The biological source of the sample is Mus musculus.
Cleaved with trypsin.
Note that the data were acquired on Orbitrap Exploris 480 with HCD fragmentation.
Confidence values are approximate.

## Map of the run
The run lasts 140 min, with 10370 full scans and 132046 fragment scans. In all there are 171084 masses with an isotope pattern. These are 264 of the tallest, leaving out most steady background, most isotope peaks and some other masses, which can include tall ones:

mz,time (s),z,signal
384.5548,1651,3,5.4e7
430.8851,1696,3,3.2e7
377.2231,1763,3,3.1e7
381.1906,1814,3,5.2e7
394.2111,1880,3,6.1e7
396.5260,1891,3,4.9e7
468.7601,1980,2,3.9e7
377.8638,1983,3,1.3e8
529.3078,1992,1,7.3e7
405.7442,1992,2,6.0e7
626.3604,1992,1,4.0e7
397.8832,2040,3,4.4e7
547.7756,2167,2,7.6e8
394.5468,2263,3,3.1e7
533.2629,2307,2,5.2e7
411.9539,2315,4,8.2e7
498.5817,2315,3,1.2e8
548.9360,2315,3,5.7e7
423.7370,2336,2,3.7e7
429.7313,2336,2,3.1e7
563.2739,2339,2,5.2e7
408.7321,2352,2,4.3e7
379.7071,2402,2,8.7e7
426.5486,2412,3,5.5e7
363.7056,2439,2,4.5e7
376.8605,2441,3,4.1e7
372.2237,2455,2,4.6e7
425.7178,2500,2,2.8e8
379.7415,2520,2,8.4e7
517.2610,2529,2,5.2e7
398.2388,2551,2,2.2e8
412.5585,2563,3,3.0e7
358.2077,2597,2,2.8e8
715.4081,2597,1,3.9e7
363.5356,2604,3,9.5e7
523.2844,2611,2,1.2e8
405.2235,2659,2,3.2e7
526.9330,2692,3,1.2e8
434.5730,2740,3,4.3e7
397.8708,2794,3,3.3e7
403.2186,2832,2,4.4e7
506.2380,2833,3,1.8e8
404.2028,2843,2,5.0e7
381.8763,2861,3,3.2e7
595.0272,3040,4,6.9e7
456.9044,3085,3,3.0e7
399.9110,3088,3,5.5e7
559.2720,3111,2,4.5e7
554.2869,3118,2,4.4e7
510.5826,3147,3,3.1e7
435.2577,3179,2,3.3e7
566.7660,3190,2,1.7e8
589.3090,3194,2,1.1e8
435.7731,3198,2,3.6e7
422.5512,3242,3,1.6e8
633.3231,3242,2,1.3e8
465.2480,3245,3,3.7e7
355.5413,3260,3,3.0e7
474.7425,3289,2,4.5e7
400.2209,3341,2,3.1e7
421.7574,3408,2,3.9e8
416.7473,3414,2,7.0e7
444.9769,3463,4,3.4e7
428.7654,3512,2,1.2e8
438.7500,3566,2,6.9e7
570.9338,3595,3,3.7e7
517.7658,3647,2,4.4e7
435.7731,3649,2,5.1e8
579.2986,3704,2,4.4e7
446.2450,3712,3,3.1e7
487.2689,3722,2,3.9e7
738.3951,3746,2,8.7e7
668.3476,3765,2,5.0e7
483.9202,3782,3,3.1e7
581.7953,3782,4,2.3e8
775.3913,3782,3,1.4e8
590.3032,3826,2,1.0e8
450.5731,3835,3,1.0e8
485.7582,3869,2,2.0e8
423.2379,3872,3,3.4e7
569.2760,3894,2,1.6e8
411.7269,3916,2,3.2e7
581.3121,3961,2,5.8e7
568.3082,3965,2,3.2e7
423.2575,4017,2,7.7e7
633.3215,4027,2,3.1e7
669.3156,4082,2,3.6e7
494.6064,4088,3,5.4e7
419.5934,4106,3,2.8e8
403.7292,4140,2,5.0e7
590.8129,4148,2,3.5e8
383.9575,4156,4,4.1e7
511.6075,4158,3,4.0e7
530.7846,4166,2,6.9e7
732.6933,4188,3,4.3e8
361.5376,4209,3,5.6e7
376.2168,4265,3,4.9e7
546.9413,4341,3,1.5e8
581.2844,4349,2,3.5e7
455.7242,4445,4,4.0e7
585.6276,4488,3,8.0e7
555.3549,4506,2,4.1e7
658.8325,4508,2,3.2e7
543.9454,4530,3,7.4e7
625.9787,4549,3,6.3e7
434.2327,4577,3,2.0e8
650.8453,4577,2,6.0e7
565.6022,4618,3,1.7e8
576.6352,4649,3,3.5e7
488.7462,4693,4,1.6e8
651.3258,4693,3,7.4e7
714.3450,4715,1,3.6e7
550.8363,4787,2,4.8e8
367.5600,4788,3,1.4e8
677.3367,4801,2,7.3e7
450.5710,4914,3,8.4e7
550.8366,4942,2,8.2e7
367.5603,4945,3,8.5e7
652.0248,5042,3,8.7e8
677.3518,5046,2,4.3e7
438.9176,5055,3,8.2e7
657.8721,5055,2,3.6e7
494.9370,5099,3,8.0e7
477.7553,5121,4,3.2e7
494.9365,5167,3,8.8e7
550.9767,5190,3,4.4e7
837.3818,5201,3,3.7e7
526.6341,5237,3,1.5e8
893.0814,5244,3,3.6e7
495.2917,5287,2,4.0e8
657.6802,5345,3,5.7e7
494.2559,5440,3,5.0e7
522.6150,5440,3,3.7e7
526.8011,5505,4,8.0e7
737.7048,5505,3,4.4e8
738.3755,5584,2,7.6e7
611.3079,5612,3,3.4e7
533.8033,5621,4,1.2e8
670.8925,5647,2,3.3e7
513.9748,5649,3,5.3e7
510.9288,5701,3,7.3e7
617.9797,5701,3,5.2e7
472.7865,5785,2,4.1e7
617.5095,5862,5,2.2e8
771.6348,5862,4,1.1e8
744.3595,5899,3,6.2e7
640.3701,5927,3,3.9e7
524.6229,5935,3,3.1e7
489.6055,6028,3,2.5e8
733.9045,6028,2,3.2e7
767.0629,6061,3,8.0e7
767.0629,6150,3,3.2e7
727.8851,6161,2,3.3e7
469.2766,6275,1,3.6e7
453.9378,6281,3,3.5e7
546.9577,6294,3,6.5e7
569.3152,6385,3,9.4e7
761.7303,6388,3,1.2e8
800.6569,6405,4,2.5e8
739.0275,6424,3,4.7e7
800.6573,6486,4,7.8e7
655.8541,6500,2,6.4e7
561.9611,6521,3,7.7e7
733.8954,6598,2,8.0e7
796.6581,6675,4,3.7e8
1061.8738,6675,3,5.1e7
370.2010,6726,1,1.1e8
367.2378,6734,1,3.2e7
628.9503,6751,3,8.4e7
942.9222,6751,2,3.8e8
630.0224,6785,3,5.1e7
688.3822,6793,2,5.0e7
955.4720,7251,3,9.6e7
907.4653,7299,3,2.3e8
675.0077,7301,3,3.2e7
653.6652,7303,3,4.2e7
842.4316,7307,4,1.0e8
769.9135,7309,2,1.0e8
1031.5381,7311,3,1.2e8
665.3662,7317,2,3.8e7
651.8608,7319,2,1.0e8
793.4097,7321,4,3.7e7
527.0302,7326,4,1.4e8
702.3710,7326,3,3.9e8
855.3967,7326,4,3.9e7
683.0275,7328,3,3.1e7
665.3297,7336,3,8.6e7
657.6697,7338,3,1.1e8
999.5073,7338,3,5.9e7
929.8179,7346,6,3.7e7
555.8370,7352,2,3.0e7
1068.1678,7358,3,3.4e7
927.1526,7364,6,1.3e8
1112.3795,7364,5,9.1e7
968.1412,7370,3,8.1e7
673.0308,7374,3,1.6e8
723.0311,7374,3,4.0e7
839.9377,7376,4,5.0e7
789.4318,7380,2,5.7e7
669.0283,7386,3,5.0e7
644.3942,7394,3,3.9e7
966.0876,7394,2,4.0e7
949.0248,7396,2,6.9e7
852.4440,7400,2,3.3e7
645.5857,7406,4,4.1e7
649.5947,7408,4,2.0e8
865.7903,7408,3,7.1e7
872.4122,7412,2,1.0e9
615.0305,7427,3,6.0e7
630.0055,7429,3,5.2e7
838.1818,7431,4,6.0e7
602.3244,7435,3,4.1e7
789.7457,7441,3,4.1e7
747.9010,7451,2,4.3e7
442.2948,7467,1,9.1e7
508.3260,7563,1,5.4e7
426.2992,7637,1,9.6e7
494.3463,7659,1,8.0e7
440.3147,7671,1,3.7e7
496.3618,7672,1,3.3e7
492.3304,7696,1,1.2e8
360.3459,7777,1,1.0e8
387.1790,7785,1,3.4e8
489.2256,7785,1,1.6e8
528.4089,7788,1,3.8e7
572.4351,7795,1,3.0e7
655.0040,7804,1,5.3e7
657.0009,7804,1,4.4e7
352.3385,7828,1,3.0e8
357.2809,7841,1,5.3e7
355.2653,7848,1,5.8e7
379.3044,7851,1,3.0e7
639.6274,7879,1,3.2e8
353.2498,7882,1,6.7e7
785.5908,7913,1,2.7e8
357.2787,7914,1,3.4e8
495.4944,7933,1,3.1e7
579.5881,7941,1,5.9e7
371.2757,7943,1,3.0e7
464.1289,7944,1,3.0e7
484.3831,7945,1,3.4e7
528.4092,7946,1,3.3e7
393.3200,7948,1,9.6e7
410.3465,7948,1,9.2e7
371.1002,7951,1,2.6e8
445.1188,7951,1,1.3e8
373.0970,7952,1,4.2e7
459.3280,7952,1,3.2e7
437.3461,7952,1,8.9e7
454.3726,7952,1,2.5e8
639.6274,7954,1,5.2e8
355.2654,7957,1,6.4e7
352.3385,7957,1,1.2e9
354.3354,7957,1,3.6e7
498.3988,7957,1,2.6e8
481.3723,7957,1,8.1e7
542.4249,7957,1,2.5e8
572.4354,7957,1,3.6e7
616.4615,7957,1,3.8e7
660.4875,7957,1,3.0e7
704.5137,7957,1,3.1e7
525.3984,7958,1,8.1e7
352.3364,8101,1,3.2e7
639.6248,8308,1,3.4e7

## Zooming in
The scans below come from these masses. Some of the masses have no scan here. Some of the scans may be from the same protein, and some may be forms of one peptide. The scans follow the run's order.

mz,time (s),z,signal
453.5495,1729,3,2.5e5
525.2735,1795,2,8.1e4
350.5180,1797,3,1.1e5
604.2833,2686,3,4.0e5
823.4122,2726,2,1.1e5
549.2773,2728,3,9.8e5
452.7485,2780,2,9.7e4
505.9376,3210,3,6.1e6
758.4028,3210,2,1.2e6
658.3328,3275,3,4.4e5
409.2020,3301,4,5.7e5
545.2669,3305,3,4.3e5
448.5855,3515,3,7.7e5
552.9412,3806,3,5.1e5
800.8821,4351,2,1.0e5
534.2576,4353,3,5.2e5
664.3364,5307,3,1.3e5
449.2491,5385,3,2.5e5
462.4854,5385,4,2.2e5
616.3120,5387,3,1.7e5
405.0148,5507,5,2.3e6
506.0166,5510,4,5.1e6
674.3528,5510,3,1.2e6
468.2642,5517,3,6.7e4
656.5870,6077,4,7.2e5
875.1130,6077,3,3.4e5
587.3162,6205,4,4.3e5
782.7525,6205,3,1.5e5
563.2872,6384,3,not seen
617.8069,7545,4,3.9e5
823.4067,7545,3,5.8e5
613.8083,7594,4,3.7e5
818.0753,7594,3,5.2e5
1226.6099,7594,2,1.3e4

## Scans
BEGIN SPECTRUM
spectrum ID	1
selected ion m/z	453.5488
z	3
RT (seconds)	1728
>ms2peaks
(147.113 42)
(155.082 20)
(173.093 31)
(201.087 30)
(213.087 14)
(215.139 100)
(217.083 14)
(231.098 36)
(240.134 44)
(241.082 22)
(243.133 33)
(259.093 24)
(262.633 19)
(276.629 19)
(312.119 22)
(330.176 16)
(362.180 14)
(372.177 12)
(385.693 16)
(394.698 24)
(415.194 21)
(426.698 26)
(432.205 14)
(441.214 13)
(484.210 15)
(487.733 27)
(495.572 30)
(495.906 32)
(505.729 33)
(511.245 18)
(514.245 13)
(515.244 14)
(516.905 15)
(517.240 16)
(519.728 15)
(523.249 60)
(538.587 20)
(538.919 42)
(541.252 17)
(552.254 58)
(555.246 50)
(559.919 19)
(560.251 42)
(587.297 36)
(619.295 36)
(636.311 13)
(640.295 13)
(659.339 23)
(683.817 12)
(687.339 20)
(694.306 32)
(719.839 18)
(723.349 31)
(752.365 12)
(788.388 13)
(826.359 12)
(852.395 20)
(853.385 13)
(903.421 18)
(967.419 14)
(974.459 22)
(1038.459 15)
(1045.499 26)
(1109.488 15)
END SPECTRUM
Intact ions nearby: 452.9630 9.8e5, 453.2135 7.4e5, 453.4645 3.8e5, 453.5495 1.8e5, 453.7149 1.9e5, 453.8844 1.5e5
Fragment annotation:
b4: 552.25
y1: 147.11
b8++: 505.73
y6: 694.31
b3: 415.19
b4++: 276.63
b9++: 541.25
b7-H2O++: 432.21
b7++: 441.21
b6: 752.37
Match: REEHLSEEAMK
Chance of being right: 99%
From: Aftiphilin (Aftph, Q80WT5)

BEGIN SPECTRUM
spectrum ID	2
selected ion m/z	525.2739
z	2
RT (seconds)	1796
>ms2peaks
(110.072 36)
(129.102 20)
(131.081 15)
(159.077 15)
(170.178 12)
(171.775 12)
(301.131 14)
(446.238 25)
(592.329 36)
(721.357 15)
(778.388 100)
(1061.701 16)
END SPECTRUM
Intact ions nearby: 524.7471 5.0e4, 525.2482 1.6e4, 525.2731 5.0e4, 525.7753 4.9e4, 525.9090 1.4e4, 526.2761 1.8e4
Fragment annotation:
y7: 778.39
y5: 592.33
y8++: 446.24
y1-H2O: 129.10
y6: 721.36
a2: 131.08
b2: 159.08
Match: SAIGEGMTRK
Chance of being right: 90%
From: V-type proton ATPase subunit B, brain isoform (Atp6v1b2, P62814) (or a close relative)

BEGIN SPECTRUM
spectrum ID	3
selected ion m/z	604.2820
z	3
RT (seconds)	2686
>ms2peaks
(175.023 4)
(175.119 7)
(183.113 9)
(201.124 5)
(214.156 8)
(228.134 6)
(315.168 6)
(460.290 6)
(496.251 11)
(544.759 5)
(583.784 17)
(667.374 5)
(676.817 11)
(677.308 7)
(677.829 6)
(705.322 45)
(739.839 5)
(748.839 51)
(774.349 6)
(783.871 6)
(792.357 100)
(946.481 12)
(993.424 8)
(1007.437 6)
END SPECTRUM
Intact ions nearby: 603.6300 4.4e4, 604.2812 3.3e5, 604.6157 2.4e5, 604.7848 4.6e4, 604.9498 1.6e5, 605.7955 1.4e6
Fragment annotation:
y15++: 792.36
y14++: 748.84
y13++: 705.32
y10++: 583.78
y4: 496.25
y12++: 676.82
internal-IS-H2O: 183.11
y8-NH3: 993.42
y1: 175.12
b4: 315.17
b3: 228.13
y14-H2O++: 739.84
internal-IS: 201.12
Match: GGISSGGEGVQDRDSSFR
Chance of being right: 90%
From: A-kinase anchor protein 8 (Akap8, Q9DBR0)

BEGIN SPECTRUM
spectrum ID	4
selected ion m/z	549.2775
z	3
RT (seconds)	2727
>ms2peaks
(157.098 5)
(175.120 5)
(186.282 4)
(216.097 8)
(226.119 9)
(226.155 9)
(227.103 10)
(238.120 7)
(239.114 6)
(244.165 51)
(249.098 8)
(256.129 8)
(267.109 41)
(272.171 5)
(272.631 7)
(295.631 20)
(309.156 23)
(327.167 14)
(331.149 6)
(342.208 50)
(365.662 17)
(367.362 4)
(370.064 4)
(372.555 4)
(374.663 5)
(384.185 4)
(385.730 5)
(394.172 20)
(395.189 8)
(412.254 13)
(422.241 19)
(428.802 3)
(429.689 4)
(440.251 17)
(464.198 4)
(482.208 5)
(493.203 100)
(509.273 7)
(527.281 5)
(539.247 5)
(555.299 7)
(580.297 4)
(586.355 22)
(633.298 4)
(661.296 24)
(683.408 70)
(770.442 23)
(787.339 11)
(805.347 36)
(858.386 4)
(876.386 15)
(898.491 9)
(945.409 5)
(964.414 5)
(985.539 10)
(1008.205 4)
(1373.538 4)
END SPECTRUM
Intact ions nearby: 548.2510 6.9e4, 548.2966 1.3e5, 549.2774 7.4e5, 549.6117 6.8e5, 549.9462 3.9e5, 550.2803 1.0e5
Fragment annotation:
b4: 493.20
y7: 683.41
y2: 244.17
y7++: 342.21
b2: 267.11
b8: 805.35
b6: 661.30
y8: 770.44
y6: 586.36
b8-H2O++: 394.17
b5++: 295.63
internal-PGATI: 440.25
b7-H2O++: 365.66
b9: 876.39
internal-PGAT: 327.17
b8-H2O: 787.34
y11: 985.54
internal-EP: 227.10
internal-PGA: 226.12
y2-H2O: 226.16
y10: 898.49
internal-PAS: 256.13
b2-H2O: 249.10
internal-PEPA: 395.19
internal-ASG: 216.10
internal-PAS-H2O: 238.12
a2: 239.11
b6++: 331.15
internal-PEPASG: 539.25
y8++: 385.73
b10-H2O: 945.41
b10++: 482.21
b7++: 374.66
b9-H2O++: 429.69
internal-PASGA: 384.19
a6: 633.30
b9-H2O: 858.39
Match: HEPEPASGASPGATIPK
Chance of being right: 99%
From: Myc box-dependent-interacting protein 1 (Bin1, O08539)

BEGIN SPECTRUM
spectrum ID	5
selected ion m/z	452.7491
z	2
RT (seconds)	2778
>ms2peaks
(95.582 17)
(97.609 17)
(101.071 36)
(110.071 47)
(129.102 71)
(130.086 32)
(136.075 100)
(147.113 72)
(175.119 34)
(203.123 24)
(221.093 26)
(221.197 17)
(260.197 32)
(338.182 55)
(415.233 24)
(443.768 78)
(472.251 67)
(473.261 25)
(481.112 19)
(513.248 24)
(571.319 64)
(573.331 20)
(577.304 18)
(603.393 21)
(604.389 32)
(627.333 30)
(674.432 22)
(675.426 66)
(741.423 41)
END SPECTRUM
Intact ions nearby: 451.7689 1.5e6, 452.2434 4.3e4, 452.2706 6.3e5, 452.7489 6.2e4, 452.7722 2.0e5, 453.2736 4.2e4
Fragment annotation:
imm(Y): 136.08
y1: 147.11
y1-H2O: 129.10
y5: 472.25
y6: 571.32
y8: 741.42
y1-NH3: 130.09
b2: 221.09
y4: 415.23
Match: YGLVGPNGK
Chance of being right: 95%
From: ATP-binding cassette sub-family F member 1 (Abcf1, Q6P542)

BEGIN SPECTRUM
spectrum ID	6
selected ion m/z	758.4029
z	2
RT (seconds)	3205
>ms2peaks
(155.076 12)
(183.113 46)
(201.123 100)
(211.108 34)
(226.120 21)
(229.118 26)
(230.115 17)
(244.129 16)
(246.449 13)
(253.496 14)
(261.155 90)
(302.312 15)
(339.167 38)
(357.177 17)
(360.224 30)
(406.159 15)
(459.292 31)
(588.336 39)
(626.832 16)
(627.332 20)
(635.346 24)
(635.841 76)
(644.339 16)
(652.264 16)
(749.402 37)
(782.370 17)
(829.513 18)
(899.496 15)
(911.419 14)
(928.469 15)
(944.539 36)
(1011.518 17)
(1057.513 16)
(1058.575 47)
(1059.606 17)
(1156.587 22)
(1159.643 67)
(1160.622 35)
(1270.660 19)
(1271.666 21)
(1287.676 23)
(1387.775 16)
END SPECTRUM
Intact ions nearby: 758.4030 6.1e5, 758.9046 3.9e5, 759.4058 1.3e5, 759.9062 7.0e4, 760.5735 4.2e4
Fragment annotation:
a2: 201.12
y2: 261.16
y11-NH3++: 635.84
y10: 1159.64
y9: 1058.58
y5: 588.34
b3-H2O: 339.17
parent-H2O++: 749.40
y8: 944.54
b2-H2O: 211.11
y4: 459.29
y3: 360.22
b2: 229.12
y11-H2O++: 635.35
y11: 1287.68
b10: 1156.59
y11-NH3 isotope: 1271.67
y11-NH3: 1270.66
y7: 829.51
internal-QT: 230.12
b3: 357.18
b7-H2O: 782.37
y11++: 644.34
b9: 1057.51
y2-NH3: 244.13
b8: 928.47
Match: EVQTNDLKEVVNK
Chance of being right: 99%
From: Small ribosomal subunit protein eS1 (Rps3a, P97351)

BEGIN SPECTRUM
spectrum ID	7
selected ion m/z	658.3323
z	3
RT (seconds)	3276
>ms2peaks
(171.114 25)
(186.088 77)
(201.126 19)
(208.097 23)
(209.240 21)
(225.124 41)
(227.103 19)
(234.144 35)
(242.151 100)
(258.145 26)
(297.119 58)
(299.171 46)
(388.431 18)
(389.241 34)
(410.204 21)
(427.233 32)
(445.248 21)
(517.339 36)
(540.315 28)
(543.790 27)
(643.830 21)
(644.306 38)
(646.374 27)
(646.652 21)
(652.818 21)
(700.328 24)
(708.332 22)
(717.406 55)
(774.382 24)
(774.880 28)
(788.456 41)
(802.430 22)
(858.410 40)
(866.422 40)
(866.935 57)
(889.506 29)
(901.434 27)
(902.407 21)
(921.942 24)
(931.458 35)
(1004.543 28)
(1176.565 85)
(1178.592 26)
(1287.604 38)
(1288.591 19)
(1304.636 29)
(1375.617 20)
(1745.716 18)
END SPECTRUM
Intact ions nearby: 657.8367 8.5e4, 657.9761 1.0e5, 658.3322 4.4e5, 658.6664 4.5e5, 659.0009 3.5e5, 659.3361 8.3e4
Fragment annotation:
b2: 242.15
y11: 1176.57
internal-QG: 186.09
y6: 717.41
b3: 299.17
y7: 788.46
b2-NH3: 225.12
y16++: 866.42
y12-NH3++: 644.31
y12-NH3: 1287.60
y4: 517.34
y3: 389.24
b4: 427.23
y12: 1304.64
y8: 889.51
y9: 1004.54
b5: 540.32
y5: 646.37
y2-H2O: 258.15
y17-NH3++: 921.94
y13-H2O++: 708.33
y8++: 445.25
y12++: 652.82
b4-NH3: 410.20
Match: LQGQLEQGDDTAAEKLEK
Chance of being right: 99%
From: ATP-binding cassette sub-family F member 1 (Abcf1, Q6P542)

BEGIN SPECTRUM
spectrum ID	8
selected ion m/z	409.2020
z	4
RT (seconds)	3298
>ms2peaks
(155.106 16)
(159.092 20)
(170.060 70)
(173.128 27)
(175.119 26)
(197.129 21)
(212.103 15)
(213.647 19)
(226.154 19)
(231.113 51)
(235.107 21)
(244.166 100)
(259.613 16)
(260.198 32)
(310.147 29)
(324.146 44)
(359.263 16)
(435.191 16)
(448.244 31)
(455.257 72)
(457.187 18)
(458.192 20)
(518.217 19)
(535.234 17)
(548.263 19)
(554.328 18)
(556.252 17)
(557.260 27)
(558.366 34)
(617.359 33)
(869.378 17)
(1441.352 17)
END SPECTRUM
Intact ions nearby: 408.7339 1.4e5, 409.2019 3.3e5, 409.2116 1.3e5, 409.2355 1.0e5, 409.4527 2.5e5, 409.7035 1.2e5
Fragment annotation:
y2: 244.17
y4: 455.26
b2: 324.15
y8++: 448.24
imm(W): 159.09
y2-H2O: 226.15
y5: 554.33
b4-H2O: 535.23
internal-TADF: 435.19
Match: WHQTADFGHVPNPK
Chance of being right: 90%
From: Sialate O-acetylesterase (Siae, P70665)

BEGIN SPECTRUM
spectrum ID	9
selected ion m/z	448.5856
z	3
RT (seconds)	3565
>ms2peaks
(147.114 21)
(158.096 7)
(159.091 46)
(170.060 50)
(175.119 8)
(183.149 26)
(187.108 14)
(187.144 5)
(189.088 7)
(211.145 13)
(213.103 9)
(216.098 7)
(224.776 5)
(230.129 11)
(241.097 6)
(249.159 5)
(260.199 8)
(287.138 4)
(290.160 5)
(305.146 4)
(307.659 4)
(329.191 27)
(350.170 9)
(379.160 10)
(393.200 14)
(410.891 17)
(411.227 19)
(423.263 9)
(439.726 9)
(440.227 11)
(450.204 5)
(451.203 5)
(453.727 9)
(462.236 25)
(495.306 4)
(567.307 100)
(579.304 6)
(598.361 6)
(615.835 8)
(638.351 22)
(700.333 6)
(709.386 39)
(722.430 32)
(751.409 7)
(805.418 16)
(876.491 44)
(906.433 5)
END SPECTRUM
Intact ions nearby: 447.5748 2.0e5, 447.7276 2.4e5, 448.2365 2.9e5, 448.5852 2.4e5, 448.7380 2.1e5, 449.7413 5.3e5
Fragment annotation:
y10++: 567.31
y3: 329.19
a2: 183.15
y8++: 462.24
y11+++ isotope: 411.23
y11+++: 410.89
b2: 211.15
y8-NH3++: 453.73
y1: 175.12
y11++: 615.84
y5++: 287.14
Match: LPPLPPREDGPR
Chance of being right: 99%
From: Protein CREG1 (Creg1, O88668)

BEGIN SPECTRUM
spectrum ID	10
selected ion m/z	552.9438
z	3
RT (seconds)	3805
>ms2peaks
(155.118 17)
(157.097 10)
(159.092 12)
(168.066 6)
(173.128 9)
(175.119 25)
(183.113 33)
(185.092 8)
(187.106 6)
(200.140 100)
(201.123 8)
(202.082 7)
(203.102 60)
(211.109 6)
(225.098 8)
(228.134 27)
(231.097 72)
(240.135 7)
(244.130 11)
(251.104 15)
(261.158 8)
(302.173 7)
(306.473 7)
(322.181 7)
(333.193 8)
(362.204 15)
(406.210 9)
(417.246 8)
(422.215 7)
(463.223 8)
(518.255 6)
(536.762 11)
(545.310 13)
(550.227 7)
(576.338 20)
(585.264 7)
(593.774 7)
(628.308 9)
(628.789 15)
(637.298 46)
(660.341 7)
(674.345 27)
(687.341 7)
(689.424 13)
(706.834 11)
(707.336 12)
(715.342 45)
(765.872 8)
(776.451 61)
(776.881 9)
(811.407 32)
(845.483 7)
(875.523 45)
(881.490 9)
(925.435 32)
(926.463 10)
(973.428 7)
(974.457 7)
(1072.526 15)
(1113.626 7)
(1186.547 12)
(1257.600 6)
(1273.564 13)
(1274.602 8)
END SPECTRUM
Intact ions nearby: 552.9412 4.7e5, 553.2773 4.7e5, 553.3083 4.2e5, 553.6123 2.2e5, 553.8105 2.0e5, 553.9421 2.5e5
Fragment annotation:
a2: 200.14
y10++: 637.30
y12++: 715.34
y6: 811.41
y7: 925.44
b2: 228.13
y5: 674.35
y1: 175.12
y10-NH3++: 628.79
y8: 1072.53
y4: 545.31
y12-NH3++ isotope: 707.34
y9: 1186.55
y12-NH3++: 706.83
y8++: 536.76
internal-GVS: 244.13
internal-GV: 157.10
y6++: 406.21
y7++: 463.22
y3: 417.25
y9-NH3++: 585.26
y9++: 593.77
internal-SN: 202.08
b2-NH3: 211.11
internal-VS: 187.11
Match: NLGVSNFNHEQLER
Chance of being right: 90%
From: 1,5-anhydro-D-fructose reductase (Akr1e2, Q9DCT1)

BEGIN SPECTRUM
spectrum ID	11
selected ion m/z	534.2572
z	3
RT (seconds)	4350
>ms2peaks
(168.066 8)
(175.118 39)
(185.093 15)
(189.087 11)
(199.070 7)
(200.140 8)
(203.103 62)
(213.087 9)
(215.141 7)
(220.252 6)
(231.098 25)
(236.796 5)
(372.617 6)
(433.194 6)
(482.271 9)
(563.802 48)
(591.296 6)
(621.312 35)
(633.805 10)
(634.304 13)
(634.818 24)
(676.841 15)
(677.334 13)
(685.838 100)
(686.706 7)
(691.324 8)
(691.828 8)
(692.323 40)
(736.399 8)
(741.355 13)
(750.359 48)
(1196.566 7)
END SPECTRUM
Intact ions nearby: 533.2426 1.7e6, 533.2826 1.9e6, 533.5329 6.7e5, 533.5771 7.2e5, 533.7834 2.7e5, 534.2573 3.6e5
Fragment annotation:
y11++: 685.84
a2: 203.10
y12++: 750.36
y9++: 563.80
y1: 175.12
y10++: 621.31
b2: 231.10
y11-H2O++: 676.84
y12-H2O++: 741.36
b2-H2O: 213.09
y8++: 482.27
y6: 736.40
Match: TEEDYARDSLFVR
Chance of being right: 99%
From: Protein CREG1 (Creg1, O88668)

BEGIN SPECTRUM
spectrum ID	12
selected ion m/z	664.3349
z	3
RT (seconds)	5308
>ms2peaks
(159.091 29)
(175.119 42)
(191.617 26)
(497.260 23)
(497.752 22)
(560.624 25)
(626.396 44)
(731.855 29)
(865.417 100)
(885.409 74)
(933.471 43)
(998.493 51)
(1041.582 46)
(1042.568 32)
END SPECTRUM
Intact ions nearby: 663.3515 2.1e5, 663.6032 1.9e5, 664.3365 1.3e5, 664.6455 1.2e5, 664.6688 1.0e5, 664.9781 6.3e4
Fragment annotation:
y8: 865.42
b8: 885.41
b9: 998.49
y1: 175.12
y9++: 497.26
Match: NRDDALEAIKGNLDGFSR
Chance of being right: 60%
From: Synergin gamma (Synrg, Q5SV85), if the peptide is right

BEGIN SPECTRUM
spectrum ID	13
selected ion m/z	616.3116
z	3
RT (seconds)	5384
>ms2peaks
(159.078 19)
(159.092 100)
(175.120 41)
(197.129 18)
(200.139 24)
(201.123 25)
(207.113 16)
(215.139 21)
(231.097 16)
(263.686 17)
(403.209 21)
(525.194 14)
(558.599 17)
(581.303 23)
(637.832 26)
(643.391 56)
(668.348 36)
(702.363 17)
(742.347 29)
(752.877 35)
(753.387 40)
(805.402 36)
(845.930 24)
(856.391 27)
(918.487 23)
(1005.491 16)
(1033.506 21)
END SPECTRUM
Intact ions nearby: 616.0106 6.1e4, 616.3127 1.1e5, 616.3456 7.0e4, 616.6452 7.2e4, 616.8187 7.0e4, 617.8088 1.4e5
Fragment annotation:
imm(W): 159.09
y1: 175.12
y6: 668.35
y7: 805.40
y13++: 752.88
y11++: 637.83
y14++: 845.93
y8: 918.49
y10++: 581.30
y9: 1033.51
y7++: 403.21
y12++: 702.36
internal-TE: 231.10
Match: GVWTELQDIHDAHGLR
Chance of being right: 99%
From: Aftiphilin (Aftph, Q80WT5)

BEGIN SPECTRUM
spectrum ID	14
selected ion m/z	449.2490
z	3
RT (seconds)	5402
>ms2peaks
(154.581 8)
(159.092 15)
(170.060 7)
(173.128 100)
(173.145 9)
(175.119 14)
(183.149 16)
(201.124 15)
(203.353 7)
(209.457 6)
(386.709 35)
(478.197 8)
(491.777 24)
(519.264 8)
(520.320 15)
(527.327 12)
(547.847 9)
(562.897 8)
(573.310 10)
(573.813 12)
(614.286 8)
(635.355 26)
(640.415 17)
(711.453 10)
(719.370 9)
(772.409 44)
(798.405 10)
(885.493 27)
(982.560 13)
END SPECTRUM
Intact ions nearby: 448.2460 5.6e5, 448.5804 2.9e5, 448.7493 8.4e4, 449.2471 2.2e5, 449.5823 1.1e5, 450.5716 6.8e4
Fragment annotation:
a2: 173.13
y6: 772.41
y6++: 386.71
y7: 885.49
y5: 635.36
y8++: 491.78
b2: 201.12
y4: 520.32
y1: 175.12
y8: 982.56
y9++ isotope: 573.81
y9++: 573.31
Match: SIYPLHDVFVR
Chance of being right: 90%
From: Small ribosomal subunit protein eS1 (Rps3a, P97351)

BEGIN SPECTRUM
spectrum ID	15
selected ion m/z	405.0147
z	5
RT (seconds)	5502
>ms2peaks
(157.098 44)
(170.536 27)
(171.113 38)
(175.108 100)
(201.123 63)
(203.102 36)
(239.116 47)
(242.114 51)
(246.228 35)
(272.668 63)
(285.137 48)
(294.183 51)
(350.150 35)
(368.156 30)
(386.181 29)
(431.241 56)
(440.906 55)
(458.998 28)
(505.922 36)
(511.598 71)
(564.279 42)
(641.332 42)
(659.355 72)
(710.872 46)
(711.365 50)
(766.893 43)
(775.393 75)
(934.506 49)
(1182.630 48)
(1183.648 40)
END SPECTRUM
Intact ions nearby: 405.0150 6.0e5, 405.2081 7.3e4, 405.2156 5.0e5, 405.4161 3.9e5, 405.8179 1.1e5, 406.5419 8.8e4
Fragment annotation:
a2: 175.11
y12++: 775.39
y5: 659.36
y4++: 272.67
y3: 431.24
y2: 294.18
b3-H2O: 242.11
y7: 934.51
y9: 1182.63
internal-HF: 285.14
internal-TH: 239.12
y11++: 710.87
internal-GI: 171.11
b2: 203.10
internal-ETH: 368.16
internal-THF: 386.18
Match: TTGIVETHFTFKDLHFK
Chance of being right: 99%
From: Guanine nucleotide-binding protein G(i) subunit alpha-2 (Gnai2, P08752) (or a close relative)

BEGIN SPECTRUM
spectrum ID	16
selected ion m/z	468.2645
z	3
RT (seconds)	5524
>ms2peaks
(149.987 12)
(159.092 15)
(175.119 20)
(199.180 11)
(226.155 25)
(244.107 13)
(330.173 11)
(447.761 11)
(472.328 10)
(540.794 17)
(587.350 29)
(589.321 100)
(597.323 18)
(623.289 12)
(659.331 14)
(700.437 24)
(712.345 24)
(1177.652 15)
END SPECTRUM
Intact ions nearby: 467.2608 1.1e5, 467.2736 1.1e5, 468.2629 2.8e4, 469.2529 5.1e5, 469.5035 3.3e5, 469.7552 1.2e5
Fragment annotation:
y11++: 589.32
y5: 587.35
b2: 226.16
y6: 700.44
y1: 175.12
y10++: 540.79
y11: 1177.65
y8++: 447.76
y4: 472.33
Match: PKPGEGHLDALLR
Chance of being right: 99%
From: Puromycin-sensitive aminopeptidase (Npepps, Q11011)

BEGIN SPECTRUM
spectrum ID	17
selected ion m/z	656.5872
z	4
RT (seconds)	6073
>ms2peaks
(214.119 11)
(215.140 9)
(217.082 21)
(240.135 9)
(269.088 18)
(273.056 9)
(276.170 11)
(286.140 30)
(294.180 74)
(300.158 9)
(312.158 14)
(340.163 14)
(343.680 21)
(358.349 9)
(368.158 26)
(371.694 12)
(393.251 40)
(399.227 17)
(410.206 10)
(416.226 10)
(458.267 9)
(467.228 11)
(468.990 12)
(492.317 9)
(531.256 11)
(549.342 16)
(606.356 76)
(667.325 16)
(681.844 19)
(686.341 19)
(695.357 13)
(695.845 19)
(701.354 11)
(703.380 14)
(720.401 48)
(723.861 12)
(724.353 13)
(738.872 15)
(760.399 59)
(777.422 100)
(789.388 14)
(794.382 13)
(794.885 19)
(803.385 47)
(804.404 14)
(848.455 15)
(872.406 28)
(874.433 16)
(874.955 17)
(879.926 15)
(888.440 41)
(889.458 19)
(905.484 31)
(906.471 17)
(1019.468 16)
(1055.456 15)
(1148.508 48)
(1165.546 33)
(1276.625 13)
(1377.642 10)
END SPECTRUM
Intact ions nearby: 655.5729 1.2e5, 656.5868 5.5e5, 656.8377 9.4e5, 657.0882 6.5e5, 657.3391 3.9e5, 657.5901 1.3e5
Fragment annotation:
y8: 777.42
y6: 606.36
y2: 294.18
y8-NH3: 760.40
y7: 720.40
b10: 1148.51
b14++: 803.39
b16++: 888.44
y3: 393.25
y10: 905.48
b3: 286.14
b8: 872.41
internal-SE: 217.08
b12-H2O++: 686.34
b14-NH3++: 794.89
b4: 399.23
b9: 1019.47
y5: 549.34
y9: 848.46
b16-NH3++: 879.93
b13++: 738.87
y7-NH3: 703.38
b12++: 695.36
b14-H2O++: 794.38
b11: 1276.63
internal-GGV: 214.12
y2-H2O: 276.17
y9-NH3++: 416.23
y4: 492.32
internal-GEL: 300.16
Match: VGELKDDDFEKISELGAGNGGVVFK
Chance of being right: 99%
From: Dual specificity mitogen-activated protein kinase kinase 1 (Map2k1, P31938)

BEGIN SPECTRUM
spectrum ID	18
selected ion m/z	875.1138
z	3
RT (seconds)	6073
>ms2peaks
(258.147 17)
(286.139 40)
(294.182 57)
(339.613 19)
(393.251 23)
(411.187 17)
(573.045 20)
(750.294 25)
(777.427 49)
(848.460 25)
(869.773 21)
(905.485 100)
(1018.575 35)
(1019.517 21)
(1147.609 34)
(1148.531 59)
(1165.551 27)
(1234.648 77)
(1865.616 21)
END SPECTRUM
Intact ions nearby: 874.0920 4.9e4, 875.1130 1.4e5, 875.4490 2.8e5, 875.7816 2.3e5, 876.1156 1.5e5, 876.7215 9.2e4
Same neutral mass as scan 17, in a different charge state and at about the same time. Recurring here: scan 17's b3, b10, y2, y3, y8, y9 and y10.
Fragment annotation:
y10: 905.49
y13: 1234.65
b10: 1148.53
y2: 294.18
y8: 777.43
b3: 286.14
y11: 1018.58
y12: 1147.61
y9: 848.46
y3: 393.25
a3: 258.15
Match: VGELKDDDFEKISELGAGNGGVVFK
Chance of being right: 90%
From: Dual specificity mitogen-activated protein kinase kinase 1 (Map2k1, P31938)

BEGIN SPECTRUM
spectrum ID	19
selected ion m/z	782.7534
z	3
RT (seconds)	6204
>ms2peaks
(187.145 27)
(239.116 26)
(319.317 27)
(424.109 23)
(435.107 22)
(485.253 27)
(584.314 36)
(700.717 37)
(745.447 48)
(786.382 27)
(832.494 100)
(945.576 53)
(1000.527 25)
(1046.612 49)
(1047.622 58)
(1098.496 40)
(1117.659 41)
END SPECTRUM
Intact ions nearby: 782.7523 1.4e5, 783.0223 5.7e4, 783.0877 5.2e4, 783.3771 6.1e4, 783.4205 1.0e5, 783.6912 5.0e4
Fragment annotation:
y7: 832.49
y9 isotope: 1047.62
y8: 945.58
y9: 1046.61
y6: 745.45
y10: 1117.66
b10-H2O: 1098.50
b5: 584.31
b7: 786.38
b4: 485.25
internal-TH: 239.12
Match: FVTHVSDWGSLATISTIKEVR
Chance of being right: 90%
From: Protein CREG1 (Creg1, O88668)

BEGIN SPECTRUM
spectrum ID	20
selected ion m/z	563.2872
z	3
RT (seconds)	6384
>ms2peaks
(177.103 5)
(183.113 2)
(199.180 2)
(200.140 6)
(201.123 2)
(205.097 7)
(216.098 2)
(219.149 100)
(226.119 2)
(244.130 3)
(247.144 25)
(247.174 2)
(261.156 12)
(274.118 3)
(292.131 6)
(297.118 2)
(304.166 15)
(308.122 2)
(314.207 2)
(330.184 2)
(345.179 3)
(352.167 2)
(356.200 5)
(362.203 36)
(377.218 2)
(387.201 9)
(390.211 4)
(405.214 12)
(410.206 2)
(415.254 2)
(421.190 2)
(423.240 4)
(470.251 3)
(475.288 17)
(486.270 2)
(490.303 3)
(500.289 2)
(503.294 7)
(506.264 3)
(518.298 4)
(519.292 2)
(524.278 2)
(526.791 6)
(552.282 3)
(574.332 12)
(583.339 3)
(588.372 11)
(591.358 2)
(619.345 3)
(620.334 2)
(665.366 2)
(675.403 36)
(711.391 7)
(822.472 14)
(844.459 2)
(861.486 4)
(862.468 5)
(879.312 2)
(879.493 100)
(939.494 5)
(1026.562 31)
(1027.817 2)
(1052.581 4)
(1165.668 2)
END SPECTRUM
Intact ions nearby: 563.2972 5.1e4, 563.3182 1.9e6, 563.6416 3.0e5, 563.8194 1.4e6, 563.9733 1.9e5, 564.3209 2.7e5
Fragment annotation:
y9-H2O++: 574.33
y8++: 526.79
y7: 939.49
y8: 1052.58
y2-H2O: 244.13
y9++: 583.34
y7++: 470.25
y9: 1165.67
Match: TEEYLLRRYAMDK
Chance of being right: 90%
From: a variant or close relative of Serine/threonine-protein kinase WNK1 (Wnk1, P83741)

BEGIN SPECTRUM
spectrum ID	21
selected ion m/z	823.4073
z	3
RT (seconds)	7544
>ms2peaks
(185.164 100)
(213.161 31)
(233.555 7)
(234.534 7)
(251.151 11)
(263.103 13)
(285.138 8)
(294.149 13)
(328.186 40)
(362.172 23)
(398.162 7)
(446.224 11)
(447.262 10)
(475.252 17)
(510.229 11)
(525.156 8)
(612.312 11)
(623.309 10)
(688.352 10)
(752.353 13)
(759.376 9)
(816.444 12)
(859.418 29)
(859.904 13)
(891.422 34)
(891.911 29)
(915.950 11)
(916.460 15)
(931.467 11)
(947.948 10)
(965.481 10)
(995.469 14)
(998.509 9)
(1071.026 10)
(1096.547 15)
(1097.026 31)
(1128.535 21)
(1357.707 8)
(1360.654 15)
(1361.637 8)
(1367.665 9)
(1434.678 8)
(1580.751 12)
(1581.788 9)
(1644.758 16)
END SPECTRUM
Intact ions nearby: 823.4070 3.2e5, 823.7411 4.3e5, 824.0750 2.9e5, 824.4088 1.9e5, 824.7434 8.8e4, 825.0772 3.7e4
Fragment annotation:
a2: 185.16
b3: 328.19
y14++: 891.42
b2: 213.16
internal-VDF: 362.17
y18++: 1128.54
b4: 475.25
y13: 1644.76
y15-CH4SO++ isotope: 916.46
b11: 1360.65
y8: 995.47
internal-DF: 263.10
y6: 752.35
y2: 294.15
y7-CH4SO: 816.44
y13-CH4SO: 1580.75
y4-CH4SO: 446.22
y15-CH4SO++: 915.95
y4: 510.23
internal-IH: 251.15
y15++: 947.95
y6-CH4SO: 688.35
y17++: 1071.03
a4: 447.26
y5: 623.31
internal-HF: 285.14
Match: LVDFVIHFMEEIDKEISEM[Oxidation]K
Chance of being right: 99%
From: Actin-related protein 2/3 complex subunit 4 (Arpc4, P59999)

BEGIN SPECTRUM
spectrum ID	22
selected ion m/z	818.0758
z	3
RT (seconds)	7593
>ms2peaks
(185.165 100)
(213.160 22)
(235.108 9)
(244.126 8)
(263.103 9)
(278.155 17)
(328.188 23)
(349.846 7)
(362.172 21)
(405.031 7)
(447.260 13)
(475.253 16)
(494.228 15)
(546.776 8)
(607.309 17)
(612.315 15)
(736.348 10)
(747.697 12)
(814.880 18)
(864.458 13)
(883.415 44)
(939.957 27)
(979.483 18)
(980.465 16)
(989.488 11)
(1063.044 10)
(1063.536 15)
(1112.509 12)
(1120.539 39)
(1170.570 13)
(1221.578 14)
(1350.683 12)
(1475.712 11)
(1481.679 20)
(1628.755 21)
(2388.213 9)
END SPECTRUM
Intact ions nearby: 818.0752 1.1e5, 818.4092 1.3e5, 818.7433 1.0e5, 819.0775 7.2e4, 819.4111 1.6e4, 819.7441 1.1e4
Compared with scan 21, the neutral mass is about 15.99 Da lighter. Recurring here: scan 21's b2, b3 and b4. Shifted by that mass: scan 21's y2 to 278.16, y4 to 494.23, y5 to 607.31, y6 to 736.35, y8 to 979.48.
Fragment annotation:
a2: 185.17
y14++: 883.42
y18++: 1120.54
y15++: 939.96
b3: 328.19
b2: 213.16
y13: 1628.76
internal-VDF: 362.17
y12: 1481.68
y8: 979.48
y13++: 814.88
y2: 278.16
y5: 607.31
b4: 475.25
y16-H2O++: 980.47
y4: 494.23
a4: 447.26
y7: 864.46
y16++: 989.49
y6: 736.35
internal-DF-CO: 235.11
internal-DF: 263.10
y9++: 546.78
Match: LVDFVIHFMEEIDKEISEMK
Chance of being right: 99%
From: Actin-related protein 2/3 complex subunit 4 (Arpc4, P59999)

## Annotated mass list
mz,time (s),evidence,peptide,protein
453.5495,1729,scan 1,REEHLSEEAMK,Aftph
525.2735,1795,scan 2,SAIGEGMTRK,Atp6v1b2 (or a close relative)
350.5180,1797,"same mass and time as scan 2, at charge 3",SAIGEGMTRK,Atp6v1b2 (or a close relative)
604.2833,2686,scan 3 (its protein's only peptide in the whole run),GGISSGGEGVQDRDSSFR,Akap8 (rests on one peptide)
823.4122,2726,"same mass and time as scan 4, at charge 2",HEPEPASGASPGATIPK,Bin1
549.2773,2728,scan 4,HEPEPASGASPGATIPK,Bin1
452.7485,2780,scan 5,YGLVGPNGK,Abcf1
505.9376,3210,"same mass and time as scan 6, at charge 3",EVQTNDLKEVVNK,Rps3a
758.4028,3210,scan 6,EVQTNDLKEVVNK,Rps3a
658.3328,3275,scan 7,LQGQLEQGDDTAAEKLEK,Abcf1
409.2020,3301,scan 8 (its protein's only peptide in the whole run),WHQTADFGHVPNPK,Siae (rests on one peptide)
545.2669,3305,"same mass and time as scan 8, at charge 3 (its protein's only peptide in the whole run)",WHQTADFGHVPNPK,Siae (rests on one peptide)
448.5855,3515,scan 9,LPPLPPREDGPR,Creg1
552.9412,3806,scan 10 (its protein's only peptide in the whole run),NLGVSNFNHEQLER,Akr1e2 (rests on one peptide)
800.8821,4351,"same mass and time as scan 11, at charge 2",TEEDYARDSLFVR,Creg1
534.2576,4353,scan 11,TEEDYARDSLFVR,Creg1
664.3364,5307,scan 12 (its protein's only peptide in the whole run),NRDDALEAIKGNLDGFSR (uncertain),"Synrg, if the peptide is right (rests on one peptide)"
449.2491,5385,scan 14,SIYPLHDVFVR,Rps3a
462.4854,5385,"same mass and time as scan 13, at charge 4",GVWTELQDIHDAHGLR,Aftph
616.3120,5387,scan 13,GVWTELQDIHDAHGLR,Aftph
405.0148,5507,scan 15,TTGIVETHFTFKDLHFK,Gnai2 (or a close relative)
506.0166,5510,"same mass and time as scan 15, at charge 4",TTGIVETHFTFKDLHFK,Gnai2 (or a close relative)
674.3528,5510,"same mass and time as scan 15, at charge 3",TTGIVETHFTFKDLHFK,Gnai2 (or a close relative)
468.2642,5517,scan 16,PKPGEGHLDALLR,Npepps
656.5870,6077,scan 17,VGELKDDDFEKISELGAGNGGVVFK,Map2k1
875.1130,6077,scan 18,VGELKDDDFEKISELGAGNGGVVFK,Map2k1
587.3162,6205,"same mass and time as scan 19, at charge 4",FVTHVSDWGSLATISTIKEVR,Creg1
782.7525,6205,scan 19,FVTHVSDWGSLATISTIKEVR,Creg1
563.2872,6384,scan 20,TEEYLLRRYAMDK,a variant or close relative of Wnk1
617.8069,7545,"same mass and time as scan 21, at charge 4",LVDFVIHFMEEIDKEISEM[Oxidation]K,Arpc4
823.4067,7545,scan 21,LVDFVIHFMEEIDKEISEM[Oxidation]K,Arpc4
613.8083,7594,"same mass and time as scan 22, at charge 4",LVDFVIHFMEEIDKEISEMK,Arpc4
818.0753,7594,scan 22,LVDFVIHFMEEIDKEISEMK,Arpc4
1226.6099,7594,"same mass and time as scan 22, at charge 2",LVDFVIHFMEEIDKEISEMK,Arpc4

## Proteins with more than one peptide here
- Scans 1 and 13: 2 peptides of Aftiphilin (Aftph, Q80WT5). These scans cover residues 696-711 and 887-897 of its 931 residues.
- Scans 5 and 7: 2 peptides of ATP-binding cassette sub-family F member 1 (Abcf1, Q6P542). These scans cover residues 324-332 and 389-406 of its 837 residues.
- Scans 6 and 14: 2 peptides of Small ribosomal subunit protein eS1 (Rps3a, P97351). These scans cover residues 175-187 and 203-213 of its 264 residues.
- Scans 9, 11 and 19: 3 peptides of Protein CREG1 (Creg1, O88668). These scans cover residues 46-57, 61-81 and 162-174 of its 220 residues.